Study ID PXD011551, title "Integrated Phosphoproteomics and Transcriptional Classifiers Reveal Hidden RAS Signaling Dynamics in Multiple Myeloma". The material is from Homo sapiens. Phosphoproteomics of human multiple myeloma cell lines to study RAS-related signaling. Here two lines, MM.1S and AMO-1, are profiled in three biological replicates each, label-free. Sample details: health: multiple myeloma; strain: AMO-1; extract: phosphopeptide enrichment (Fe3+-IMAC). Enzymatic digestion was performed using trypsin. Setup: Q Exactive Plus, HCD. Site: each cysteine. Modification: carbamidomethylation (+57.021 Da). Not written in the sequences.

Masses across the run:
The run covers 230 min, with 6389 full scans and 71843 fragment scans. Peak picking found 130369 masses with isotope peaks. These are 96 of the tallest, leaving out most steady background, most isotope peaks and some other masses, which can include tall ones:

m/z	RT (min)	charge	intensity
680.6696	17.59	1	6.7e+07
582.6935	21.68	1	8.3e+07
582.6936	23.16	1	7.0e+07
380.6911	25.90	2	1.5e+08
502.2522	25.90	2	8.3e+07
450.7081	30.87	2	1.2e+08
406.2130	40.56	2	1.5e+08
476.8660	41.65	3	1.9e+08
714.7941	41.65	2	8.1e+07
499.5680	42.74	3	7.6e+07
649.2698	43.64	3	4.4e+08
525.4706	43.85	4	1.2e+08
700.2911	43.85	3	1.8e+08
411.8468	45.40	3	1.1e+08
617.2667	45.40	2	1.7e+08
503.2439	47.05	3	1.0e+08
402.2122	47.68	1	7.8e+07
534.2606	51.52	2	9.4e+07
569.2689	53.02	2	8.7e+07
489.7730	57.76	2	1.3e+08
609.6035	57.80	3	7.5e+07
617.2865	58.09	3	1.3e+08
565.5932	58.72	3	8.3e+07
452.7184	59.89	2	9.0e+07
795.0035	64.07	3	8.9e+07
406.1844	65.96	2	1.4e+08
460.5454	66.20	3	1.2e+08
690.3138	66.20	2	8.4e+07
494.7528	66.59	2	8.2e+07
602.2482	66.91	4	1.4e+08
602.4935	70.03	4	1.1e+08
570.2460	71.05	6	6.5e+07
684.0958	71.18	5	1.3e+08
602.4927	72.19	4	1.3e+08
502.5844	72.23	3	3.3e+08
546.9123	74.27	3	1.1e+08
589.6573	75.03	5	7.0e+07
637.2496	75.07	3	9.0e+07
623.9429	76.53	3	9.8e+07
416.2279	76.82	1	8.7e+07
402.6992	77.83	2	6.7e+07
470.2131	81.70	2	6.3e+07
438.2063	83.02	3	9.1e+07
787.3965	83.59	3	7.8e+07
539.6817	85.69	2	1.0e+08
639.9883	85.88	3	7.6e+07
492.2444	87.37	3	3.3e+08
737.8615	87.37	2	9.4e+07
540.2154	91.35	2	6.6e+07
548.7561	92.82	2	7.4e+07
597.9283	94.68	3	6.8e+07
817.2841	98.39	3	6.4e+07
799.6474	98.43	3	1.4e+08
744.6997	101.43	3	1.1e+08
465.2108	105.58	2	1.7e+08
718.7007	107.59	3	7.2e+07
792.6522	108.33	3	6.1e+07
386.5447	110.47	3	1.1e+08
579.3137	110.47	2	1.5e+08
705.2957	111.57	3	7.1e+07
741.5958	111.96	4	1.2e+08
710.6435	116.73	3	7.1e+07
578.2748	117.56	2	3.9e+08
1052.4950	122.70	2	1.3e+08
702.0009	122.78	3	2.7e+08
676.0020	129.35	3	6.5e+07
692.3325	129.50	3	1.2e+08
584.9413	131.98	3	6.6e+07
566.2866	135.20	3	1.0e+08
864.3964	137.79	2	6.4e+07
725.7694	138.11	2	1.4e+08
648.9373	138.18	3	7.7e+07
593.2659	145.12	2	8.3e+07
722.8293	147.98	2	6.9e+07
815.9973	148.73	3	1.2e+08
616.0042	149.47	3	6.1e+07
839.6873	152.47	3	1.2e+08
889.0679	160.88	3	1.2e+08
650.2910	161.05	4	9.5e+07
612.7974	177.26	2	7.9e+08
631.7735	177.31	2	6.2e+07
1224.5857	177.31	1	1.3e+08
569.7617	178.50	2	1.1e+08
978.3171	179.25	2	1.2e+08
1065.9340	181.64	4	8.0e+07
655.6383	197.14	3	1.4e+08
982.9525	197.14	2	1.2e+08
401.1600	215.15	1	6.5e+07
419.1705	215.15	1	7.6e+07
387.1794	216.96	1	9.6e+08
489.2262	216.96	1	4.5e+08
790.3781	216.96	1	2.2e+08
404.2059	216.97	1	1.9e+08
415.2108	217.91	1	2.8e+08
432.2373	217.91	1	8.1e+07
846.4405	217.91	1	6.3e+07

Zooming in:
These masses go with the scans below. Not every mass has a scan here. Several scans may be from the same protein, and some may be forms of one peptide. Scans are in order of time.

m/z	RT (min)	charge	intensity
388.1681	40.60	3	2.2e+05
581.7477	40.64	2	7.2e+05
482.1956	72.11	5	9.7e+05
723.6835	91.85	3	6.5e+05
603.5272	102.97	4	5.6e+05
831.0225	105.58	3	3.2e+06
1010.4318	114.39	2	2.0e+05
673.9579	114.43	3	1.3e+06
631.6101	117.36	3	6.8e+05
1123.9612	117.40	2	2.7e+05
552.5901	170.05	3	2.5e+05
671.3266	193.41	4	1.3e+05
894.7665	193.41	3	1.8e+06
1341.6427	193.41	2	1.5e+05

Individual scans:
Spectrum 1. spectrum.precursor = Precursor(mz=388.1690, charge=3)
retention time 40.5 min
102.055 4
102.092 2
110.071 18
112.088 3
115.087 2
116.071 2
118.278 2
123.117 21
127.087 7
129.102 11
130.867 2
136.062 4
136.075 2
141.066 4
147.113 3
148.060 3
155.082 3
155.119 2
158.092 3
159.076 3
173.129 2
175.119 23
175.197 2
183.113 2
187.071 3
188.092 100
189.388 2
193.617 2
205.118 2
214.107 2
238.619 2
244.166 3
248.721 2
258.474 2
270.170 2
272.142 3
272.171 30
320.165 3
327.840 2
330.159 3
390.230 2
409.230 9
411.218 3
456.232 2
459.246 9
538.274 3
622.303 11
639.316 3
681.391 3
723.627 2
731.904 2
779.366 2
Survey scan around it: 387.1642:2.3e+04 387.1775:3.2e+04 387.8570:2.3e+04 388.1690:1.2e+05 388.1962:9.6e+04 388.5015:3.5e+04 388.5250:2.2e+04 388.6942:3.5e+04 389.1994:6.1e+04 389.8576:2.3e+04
Peptide matches: {"NES(+79.97)LTEHPR": "99%"}
Source protein: Protein SCAF11 (SCAF11, Q99590)
Labelled peaks:
* 272.17 = y2
* 175.12 = y1
* 110.07 = immonium H
* 622.30 = y5-NH3
* 409.23 = y3
* 102.06 = immonium E
* 639.32 = y5
* 538.27 = y4
* 112.09 = immonium R-NH3
* 158.09 = y1-NH3
* 320.17 = y5++
* 411.22 = y7-H3PO4++
* 205.12 = y3++

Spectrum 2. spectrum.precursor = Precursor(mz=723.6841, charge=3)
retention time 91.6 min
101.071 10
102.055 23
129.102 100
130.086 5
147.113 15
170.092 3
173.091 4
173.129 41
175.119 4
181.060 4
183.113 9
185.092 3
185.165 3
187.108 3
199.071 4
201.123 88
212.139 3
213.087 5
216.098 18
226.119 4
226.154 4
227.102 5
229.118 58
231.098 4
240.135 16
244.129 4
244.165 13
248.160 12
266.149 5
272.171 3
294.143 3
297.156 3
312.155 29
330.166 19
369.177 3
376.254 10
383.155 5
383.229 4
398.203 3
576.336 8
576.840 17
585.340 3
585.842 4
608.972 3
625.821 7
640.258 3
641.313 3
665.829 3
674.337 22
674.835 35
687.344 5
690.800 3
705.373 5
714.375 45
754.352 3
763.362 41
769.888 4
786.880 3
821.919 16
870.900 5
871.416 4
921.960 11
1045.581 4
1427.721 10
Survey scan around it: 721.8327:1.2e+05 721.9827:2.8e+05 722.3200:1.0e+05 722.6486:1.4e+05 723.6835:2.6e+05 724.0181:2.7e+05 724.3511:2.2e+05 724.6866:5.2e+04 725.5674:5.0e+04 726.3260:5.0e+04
Peptide matches: {"VETVSQPSES(+79.97)PKDTIDKTK": "75%", "VETVSQPS(+79.97)ESPKDTIDKTK": "15%"}
Source protein: Protein SCAF11 (SCAF11, Q99590)
Labelled peaks (top candidate):
* 129.10 = y1-H2O
* 201.12 = a2
* 229.12 = b2
* 714.38 = y13-H3PO4++
* 763.36 = y13++
* 312.16 = b3-H2O
* 102.06 = immonium E
* 330.17 = b3
* 216.10 = int SQ
* 821.92 = y15-H3PO4++
* 147.11 = y1
* 248.16 = y2
* 376.25 = y3
* 1427.72 = y13-H3PO4
* 101.07 = immonium Q
* 213.09 = int ET-H2O
* 870.90 = y15++
* 130.09 = y1-NH3
* 1045.58 = y9
* 226.12 = int QP
* 226.15 = int PK
* 244.13 = int KD
* 231.10 = int ET
* 187.11 = int VS
* 754.35 = y13-H2O++
* 185.09 = int PS

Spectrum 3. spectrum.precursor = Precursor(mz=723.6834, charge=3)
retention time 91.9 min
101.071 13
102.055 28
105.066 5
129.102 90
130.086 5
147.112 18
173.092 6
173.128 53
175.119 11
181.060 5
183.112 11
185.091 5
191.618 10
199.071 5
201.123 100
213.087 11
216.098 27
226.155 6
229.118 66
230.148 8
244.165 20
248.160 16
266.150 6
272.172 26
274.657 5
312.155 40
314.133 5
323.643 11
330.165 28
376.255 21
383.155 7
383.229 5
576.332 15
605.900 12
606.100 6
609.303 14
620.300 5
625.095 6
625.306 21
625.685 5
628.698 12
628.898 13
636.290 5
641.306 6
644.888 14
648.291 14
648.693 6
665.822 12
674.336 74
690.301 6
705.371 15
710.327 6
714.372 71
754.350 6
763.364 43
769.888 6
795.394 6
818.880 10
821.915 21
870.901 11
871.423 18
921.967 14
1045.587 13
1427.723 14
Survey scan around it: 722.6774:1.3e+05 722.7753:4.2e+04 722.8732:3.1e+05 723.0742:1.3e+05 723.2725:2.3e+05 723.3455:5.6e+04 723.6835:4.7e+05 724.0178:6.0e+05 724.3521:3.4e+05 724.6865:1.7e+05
Peptide matches: {"VETVSQPSES(+79.97)PKDTIDKTK": "75%", "VETVSQPS(+79.97)ESPKDTIDKTK": "15%"}
Source protein: Protein SCAF11 (SCAF11, Q99590)
Labelled peaks (top candidate):
* 201.12 = a2
* 129.10 = y1-H2O
* 714.37 = y13-H3PO4++
* 229.12 = b2
* 763.36 = y13++
* 312.16 = b3-H2O
* 102.06 = immonium E
* 330.17 = b3
* 216.10 = int SQ
* 376.26 = y3
* 821.92 = y15-H3PO4++
* 147.11 = y1
* 248.16 = y2
* 1427.72 = y13-H3PO4
* 921.97 = y17-H3PO4++
* 1045.59 = y9
* 101.07 = immonium Q
* 870.90 = y15++
* 818.88 = y14-NH3++
* 230.15 = y2-H2O
* 226.16 = int PK
* 754.35 = y13-H2O++
* 185.09 = int PS
* 130.09 = y1-NH3
* 314.13 = int PSE

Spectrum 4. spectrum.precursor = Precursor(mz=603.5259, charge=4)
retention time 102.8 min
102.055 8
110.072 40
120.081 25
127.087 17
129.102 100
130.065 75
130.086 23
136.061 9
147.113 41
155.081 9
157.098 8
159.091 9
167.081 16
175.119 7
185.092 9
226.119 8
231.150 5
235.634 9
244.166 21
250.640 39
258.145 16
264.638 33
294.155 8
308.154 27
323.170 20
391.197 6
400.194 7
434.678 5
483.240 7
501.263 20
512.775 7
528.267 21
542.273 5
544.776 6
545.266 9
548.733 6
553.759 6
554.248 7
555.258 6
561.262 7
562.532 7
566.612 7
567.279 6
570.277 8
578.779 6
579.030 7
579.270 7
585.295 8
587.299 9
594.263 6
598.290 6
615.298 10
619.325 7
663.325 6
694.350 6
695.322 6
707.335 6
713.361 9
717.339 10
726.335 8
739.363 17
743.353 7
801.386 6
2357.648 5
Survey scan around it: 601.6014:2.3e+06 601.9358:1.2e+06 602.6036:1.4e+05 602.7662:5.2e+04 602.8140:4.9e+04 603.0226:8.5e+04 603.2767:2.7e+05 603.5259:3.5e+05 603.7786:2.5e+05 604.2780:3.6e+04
Peptide matches: {"SRFHSPSTTWS(+79.97)PNKDTPQEK as its M+1 isotope": "65%", "SRFHSPSTT(+79.97)WSPNKDTPQEK as its M+1 isotope": "5%", "SRFHSPST(+79.97)TWSPNKDTPQEK as its M+1 isotope": "5%", "SRFHSPS(+79.97)TTWSPNKDTPQEK as its M+1 isotope": "5%"}
Source protein: Protein SCAF11 (SCAF11, Q99590), if the peptide is right
Labelled peaks (top candidate):
* 129.10 = y1-H2O
* 147.11 = y1
* 110.07 = immonium H
* 264.64 = b4++
* 308.15 = b5++
* 120.08 = immonium F
* 130.09 = y1-NH3
* 528.27 = b4
* 501.26 = y4
* 258.15 = y2-H2O
* 717.34 = y6
* 615.30 = b5
* 587.30 = a5
* 159.09 = immonium W
* 102.06 = immonium E
* 579.03 = p-H3PO4++++ 13C
* 400.19 = b7++
* 694.35 = b6-H2O
* 695.32 = b6-NH3
* 578.78 = p-H3PO4++++

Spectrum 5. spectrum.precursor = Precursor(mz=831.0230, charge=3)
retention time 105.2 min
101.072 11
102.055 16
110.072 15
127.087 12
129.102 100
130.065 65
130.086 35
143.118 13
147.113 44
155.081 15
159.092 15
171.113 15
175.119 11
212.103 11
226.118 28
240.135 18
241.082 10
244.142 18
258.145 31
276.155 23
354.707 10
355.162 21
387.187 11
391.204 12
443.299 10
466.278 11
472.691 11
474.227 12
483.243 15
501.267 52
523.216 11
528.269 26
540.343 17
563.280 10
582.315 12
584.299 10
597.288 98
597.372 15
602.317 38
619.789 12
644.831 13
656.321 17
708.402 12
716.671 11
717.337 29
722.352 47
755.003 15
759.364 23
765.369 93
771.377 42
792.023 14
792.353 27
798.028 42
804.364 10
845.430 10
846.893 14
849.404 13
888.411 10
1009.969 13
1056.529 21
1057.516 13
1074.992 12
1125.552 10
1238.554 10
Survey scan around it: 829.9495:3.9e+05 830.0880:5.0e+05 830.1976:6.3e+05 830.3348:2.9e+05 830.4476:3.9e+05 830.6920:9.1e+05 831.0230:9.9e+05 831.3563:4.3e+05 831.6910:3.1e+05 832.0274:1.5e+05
Peptide matches: {"SRFHS(+79.97)PSTTWS(+79.97)PNKDTPQEK as its M+1 isotope": "98%"}
Source protein: Protein SCAF11 (SCAF11, Q99590)
Labelled peaks:
* 129.10 = y1-H2O
* 597.29 = b5-H3PO4
* 501.27 = y4
* 147.11 = y1
* 798.03 = p-H3PO4+++
* 602.32 = y5
* 130.09 = y1-NH3
* 258.15 = y2-H2O
* 717.34 = y6
* 226.12 = int PQ
* 528.27 = b4
* 276.16 = y2
* 1056.53 = y9
* 355.16 = int PQE
* 244.14 = b2
* 656.32 = y11-H3PO4++
* 102.06 = immonium E
* 159.09 = immonium W
* 110.07 = immonium H
* 849.40 = y15-H3PO4++
* 391.20 = b3
* 1074.99 = y18-H3PO4++
* 101.07 = immonium Q
* 387.19 = y3-NH3
* 212.10 = int PN
* 563.28 = y10-H3PO4++
* 584.30 = y5-H2O
* 1125.55 = y10-H3PO4
* 845.43 = y7

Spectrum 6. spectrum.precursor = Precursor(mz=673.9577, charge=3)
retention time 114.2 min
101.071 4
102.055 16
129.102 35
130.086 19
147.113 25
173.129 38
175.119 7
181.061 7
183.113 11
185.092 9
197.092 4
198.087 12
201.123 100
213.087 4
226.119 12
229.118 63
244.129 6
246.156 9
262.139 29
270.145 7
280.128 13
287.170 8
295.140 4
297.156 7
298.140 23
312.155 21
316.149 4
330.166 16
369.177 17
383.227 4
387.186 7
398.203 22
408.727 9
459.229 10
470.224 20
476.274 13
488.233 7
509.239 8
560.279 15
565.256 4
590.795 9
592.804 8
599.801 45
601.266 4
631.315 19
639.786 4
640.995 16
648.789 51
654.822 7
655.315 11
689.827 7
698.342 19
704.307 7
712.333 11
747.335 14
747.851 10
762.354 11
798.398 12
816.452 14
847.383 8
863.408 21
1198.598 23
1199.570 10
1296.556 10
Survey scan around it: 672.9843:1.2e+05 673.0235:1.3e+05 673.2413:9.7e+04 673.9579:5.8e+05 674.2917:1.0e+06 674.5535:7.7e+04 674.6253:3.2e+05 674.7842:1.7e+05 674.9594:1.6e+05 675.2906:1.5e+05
Peptide matches: {"VETVS(+79.97)QPSES(+79.97)PKDTIDK": "85%", "VETVS(+79.97)QPS(+79.97)ESPKDTIDK": "15%"}
Source protein: Protein SCAF11 (SCAF11, Q99590)
Labelled peaks (top candidate):
* 201.12 = a2
* 229.12 = b2
* 648.79 = y11++
* 599.80 = y11-H3PO4++
* 129.10 = y1-H2O
* 262.14 = y2
* 147.11 = y1
* 1198.60 = y11-H3PO4
* 312.16 = b3-H2O
* 130.09 = y1-NH3
* 330.17 = b3
* 102.06 = immonium E
* 747.34 = y13-H3PO4++
* 816.45 = y7
* 476.27 = y4
* 226.12 = int QP
* 408.73 = y7++
* 185.09 = int PS
* 847.38 = y15-H3PO4++
* 704.31 = y12-NH3++
* 244.13 = y2-H2O
* 639.79 = y11-H2O++
* 101.07 = immonium Q

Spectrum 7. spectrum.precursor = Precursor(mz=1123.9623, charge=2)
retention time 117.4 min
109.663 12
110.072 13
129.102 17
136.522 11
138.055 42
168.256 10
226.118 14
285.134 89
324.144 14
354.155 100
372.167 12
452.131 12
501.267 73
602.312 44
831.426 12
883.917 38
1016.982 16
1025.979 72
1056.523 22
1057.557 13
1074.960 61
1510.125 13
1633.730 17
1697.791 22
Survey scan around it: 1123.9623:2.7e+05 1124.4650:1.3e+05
Peptide matches: {"FHS(+79.97)PSTTWS(+79.97)PNKDTPQEK": "55%", "FHS(+79.97)PSTT(+79.97)WSPNKDTPQEK": "10%", "FHS(+79.97)PS(+79.97)TTWSPNKDTPQEK": "10%", "FHS(+79.97)PST(+79.97)TWSPNKDTPQEK": "5%"}
Source protein: Protein SCAF11 (SCAF11, Q99590), if the peptide is right
Labelled peaks (top candidate):
* 354.16 = b3-H3PO4
* 285.13 = b2
* 501.27 = y4
* 1074.96 = p-H3PO4++
* 602.31 = y5
* 1697.79 = y15-H3PO4
* 1056.52 = y9
* 129.10 = y1-H2O
* 226.12 = int PQ
* 110.07 = immonium H
* 452.13 = b3

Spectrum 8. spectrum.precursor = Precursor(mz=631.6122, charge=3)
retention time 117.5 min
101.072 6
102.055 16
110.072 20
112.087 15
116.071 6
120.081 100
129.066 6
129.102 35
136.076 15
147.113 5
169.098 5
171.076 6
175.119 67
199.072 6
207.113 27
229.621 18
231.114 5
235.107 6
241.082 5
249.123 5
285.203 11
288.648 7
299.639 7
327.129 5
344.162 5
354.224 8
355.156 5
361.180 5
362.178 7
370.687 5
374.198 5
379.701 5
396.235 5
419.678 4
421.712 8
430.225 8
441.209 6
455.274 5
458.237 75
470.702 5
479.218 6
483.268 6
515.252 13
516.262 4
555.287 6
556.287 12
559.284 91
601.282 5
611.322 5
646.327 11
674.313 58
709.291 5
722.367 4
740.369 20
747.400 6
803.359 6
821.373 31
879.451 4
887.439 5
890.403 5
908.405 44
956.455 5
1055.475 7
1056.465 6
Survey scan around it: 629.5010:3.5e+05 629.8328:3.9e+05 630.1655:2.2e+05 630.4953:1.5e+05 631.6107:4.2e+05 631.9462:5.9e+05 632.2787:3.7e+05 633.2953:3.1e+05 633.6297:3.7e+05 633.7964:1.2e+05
Peptide matches: {"RKS(+79.97)EQEFSFDTPADR": "99%"}
Source protein: Protein SCAF11 (SCAF11, Q99590)
Labelled peaks:
* 120.08 = immonium F
* 559.28 = y5
* 458.24 = y4
* 175.12 = y1
* 674.31 = y6
* 908.41 = y8
* 821.37 = y7
* 207.11 = int FS-CO
* 740.37 = b6-H3PO4
* 229.62 = y4++
* 102.06 = immonium E
* 112.09 = immonium R-NH3
* 285.20 = b2
* 354.22 = b3-H3PO4
* 1055.48 = y9
* 441.21 = y4-NH3
* 235.11 = int FS
* 483.27 = b4-H3PO4
* 101.07 = immonium Q
* 803.36 = y7-H2O
* 370.69 = b6-H3PO4++
* 890.40 = y8-H2O
* 344.16 = y3-NH3
* 611.32 = b5-H3PO4
* 355.16 = b5++
* 887.44 = b7-H3PO4
* 361.18 = y3
* 169.10 = int PA
* 709.29 = b5
* 419.68 = b6++

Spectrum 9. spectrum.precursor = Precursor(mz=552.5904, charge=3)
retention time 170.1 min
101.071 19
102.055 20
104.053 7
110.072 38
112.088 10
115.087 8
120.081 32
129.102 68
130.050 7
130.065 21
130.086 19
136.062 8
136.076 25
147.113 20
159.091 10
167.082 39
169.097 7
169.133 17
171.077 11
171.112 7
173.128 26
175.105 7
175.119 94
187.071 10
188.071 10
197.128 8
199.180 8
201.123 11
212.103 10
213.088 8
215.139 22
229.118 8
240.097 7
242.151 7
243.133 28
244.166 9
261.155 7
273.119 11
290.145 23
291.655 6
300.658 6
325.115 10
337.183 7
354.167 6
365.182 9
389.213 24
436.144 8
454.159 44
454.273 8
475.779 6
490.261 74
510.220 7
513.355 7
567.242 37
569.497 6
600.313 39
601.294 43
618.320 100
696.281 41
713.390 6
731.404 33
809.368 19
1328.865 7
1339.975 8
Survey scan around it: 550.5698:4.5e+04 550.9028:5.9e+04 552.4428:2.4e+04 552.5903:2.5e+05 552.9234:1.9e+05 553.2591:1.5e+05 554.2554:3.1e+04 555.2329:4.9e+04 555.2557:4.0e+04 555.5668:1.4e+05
Peptide matches: {"LESS(+79.97)EGEIIQTVDR": "55%", "LES(+79.97)SEGEIIQTVDR": "40%"}
Source protein: Protein SCAF11 (SCAF11, Q99590)
Labelled peaks (top candidate):
* 618.32 = y5
* 175.12 = y1
* 490.26 = y4
* 601.29 = y5-NH3
* 600.31 = y5-H2O
* 731.40 = y6
* 243.13 = b2
* 389.21 = y3
* 290.15 = y2
* 215.14 = a2
* 102.06 = immonium E
* 101.07 = immonium Q
* 273.12 = y2-NH3
* 112.09 = immonium R-NH3
* 713.39 = y6-H2O
* 300.66 = y5-H2O++

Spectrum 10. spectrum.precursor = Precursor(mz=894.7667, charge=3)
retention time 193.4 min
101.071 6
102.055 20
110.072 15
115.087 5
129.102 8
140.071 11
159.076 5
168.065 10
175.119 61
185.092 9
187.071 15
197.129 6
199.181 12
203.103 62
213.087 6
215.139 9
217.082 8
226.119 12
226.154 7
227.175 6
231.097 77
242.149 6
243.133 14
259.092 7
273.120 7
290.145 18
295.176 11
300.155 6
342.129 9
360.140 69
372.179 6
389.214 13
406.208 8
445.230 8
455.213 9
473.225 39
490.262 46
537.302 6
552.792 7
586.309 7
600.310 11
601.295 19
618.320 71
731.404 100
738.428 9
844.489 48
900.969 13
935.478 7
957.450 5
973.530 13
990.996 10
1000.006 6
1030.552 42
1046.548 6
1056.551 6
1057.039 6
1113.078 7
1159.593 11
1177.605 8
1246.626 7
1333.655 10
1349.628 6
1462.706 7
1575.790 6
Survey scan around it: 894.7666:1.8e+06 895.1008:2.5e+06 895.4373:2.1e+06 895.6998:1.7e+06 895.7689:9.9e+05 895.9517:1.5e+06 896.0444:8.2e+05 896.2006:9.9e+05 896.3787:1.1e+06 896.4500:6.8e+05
Peptide matches: {"TEELIES(+79.97)PKLESSEGEIIQTVDR": "99%"}
Source protein: Protein SCAF11 (SCAF11, Q99590)
Labelled peaks:
* 731.40 = y6
* 231.10 = b2
* 618.32 = y5
* 360.14 = b3
* 203.10 = a2
* 175.12 = y1
* 844.49 = y7
* 490.26 = y4
* 1030.55 = y9
* 473.23 = b4
* 102.06 = immonium E
* 601.30 = y5-NH3
* 290.15 = y2
* 187.07 = int EG
* 243.13 = int EL
* 389.21 = y3
* 900.97 = y16++
* 973.53 = y8
* 199.18 = int LI-CO
* 600.31 = y5-H2O
* 1159.59 = y10
* 1333.66 = y12
* 215.14 = int EL-CO
* 455.21 = b4-H2O
* 342.13 = b3-H2O
* 445.23 = a4
* 1177.61 = y21-H3PO4++
* 217.08 = int ES
* 935.48 = y17-H3PO4++
* 586.31 = b5
* 1462.71 = y13
* 273.12 = y2-NH3
* 226.15 = int PK
* 1113.08 = y20-H3PO4++
* 1246.63 = y11
* 259.09 = int EE
* 213.09 = b2-H2O
* 1056.55 = y19-H3PO4++
* 1575.79 = y14
* 1000.01 = y18-H3PO4++
* 1349.63 = b11
* 101.07 = immonium Q
* 372.18 = int EEL
* 227.18 = int LI
* 300.16 = int GEI
* 242.15 = int IQ
* 159.08 = int EG-CO

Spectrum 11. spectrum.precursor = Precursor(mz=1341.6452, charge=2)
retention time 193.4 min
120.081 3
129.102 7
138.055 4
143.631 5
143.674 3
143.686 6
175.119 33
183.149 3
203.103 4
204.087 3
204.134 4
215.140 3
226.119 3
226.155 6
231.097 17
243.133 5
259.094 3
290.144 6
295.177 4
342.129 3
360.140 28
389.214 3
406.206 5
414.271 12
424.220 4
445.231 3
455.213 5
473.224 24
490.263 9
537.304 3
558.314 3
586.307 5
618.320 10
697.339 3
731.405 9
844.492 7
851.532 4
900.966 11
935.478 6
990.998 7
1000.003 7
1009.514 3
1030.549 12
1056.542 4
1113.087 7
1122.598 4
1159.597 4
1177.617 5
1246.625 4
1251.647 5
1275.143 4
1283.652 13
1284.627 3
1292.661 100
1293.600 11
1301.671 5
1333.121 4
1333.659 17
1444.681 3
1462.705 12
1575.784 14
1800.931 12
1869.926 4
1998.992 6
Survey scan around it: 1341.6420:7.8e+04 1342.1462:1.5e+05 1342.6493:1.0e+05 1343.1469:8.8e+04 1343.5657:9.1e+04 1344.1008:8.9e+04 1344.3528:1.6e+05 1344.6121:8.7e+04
Same neutral mass as scan 10, in a different charge state and at about the same time. Shared peaks include scan 10's y7, y9, y10, y11, y12, y13, y14 and y16++.
Peptide matches: {"TEELIES(+79.97)PKLESSEGEIIQTVDR": "99%"}
Source protein: Protein SCAF11 (SCAF11, Q99590)
Labelled peaks:
* 1292.66 = p-H3PO4++
* 175.12 = y1
* 360.14 = b3
* 473.22 = b4
* 1333.66 = y12
* 231.10 = b2
* 1575.78 = y14
* 1462.71 = y13
* 1800.93 = y16
* 1030.55 = y9
* 900.97 = y16++
* 618.32 = y5
* 731.41 = y6
* 490.26 = y4
* 844.49 = y7
* 1000.00 = y18-H3PO4++
* 1113.09 = y20-H3PO4++
* 290.14 = y2
* 1998.99 = y18-H3PO4
* 935.48 = y17-H3PO4++
* 226.16 = int PK
* 243.13 = int EL
* 586.31 = b5
* 1177.62 = y21-H3PO4++
* 1251.65 = b11-H3PO4
* 455.21 = b4-H2O
* 1159.60 = y10
* 1246.63 = y11
* 203.10 = a2
* 1056.54 = y19-H3PO4++
* 1122.60 = b10-H3PO4
* 1333.12 = p-NH3++
* 342.13 = b3-H2O
* 697.34 = b6-H2O
* 445.23 = a4
* 1444.68 = y13-H2O
* 389.21 = y3
* 215.14 = int EL-CO
* 558.31 = a5
* 1009.51 = b9-H3PO4
* 259.09 = int EE

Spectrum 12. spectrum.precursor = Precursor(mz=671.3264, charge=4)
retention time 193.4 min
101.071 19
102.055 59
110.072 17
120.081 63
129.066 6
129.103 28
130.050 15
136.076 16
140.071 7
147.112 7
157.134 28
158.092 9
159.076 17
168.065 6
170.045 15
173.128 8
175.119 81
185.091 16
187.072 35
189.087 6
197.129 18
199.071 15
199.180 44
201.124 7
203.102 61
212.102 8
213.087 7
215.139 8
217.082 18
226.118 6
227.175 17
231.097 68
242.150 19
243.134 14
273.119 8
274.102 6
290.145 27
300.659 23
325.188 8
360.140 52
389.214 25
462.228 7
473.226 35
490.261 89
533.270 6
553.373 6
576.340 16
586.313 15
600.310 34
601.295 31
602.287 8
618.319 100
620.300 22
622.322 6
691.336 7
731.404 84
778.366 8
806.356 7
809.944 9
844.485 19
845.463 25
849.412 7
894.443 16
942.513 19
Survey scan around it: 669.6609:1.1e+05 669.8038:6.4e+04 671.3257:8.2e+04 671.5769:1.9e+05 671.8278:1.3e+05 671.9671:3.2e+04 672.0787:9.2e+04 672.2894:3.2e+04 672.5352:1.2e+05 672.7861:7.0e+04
Same neutral mass as scan 11, at another charge and at about the same time. Recurring here: that scan's b5, y1, y2, y3, y4, y5, y6 and y7.
Peptide matches: {"TEELIES(+79.97)PKLESSEGEIIQTVDR": "65%", "TEELIESPKLESS(+79.97)EGEIIQTVDR": "20%", "TEELIESPKLES(+79.97)SEGEIIQTVDR": "15%"}
Source protein: Protein SCAF11 (SCAF11, Q99590)
Labelled peaks (top candidate):
* 618.32 = y5
* 490.26 = y4
* 731.40 = y6
* 175.12 = y1
* 231.10 = b2
* 203.10 = a2
* 102.06 = immonium E
* 360.14 = b3
* 199.18 = int LI-CO
* 473.23 = b4
* 187.07 = int EG
* 600.31 = y5-H2O
* 601.30 = y5-NH3
* 290.15 = y2
* 389.21 = y3
* 300.66 = y5-H2O++
* 844.49 = y7
* 242.15 = int IQ
* 101.07 = immonium Q
* 217.08 = int ES
* 227.18 = int LI
* 159.08 = int EG-CO
* 199.07 = int ES-H2O
* 586.31 = b5
* 243.13 = int EL
* 158.09 = y1-NH3
* 215.14 = int EL-CO
* 273.12 = y2-NH3
* 173.13 = int TV-CO
* 213.09 = b2-H2O
* 201.12 = int TV
* 274.10 = int SEG
* 189.09 = int ES-CO

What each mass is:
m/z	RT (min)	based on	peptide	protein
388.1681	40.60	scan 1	NES(+79.97)LTEHPR	SCAF11
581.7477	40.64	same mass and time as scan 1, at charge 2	NES(+79.97)LTEHPR	SCAF11
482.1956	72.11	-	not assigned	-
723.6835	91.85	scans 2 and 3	VETVSQPSES(+79.97)PKDTIDKTK (site uncertain)	SCAF11
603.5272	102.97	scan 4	SRFHSPSTTWS(+79.97)PNKDTPQEK as its M+1 isotope (uncertain)	SCAF11, if the peptide is right
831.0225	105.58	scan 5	SRFHS(+79.97)PSTTWS(+79.97)PNKDTPQEK as its M+1 isotope	SCAF11
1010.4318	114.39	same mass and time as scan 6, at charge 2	VETVS(+79.97)QPSES(+79.97)PKDTIDK (site uncertain)	SCAF11
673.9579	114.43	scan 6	VETVS(+79.97)QPSES(+79.97)PKDTIDK (site uncertain)	SCAF11
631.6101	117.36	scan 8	RKS(+79.97)EQEFSFDTPADR	SCAF11
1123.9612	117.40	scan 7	FHS(+79.97)PSTTWS(+79.97)PNKDTPQEK (uncertain)	SCAF11, if the peptide is right
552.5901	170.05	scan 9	LESS(+79.97)EGEIIQTVDR (site uncertain)	SCAF11
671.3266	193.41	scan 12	TEELIES(+79.97)PKLESSEGEIIQTVDR (site uncertain)	SCAF11
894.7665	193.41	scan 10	TEELIES(+79.97)PKLESSEGEIIQTVDR	SCAF11
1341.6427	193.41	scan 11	TEELIES(+79.97)PKLESSEGEIIQTVDR	SCAF11

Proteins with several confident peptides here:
- Scans 1, 2, 3, 5, 6, 8, 9, 10, 11 and 12: 7 peptides of Protein SCAF11 (SCAF11, Q99590). These scans cover residues 602-624, 685-693, 767-785, 792-811 and 1125-1139 of its 1463 residues. Scans 4 and 7 may belong here too.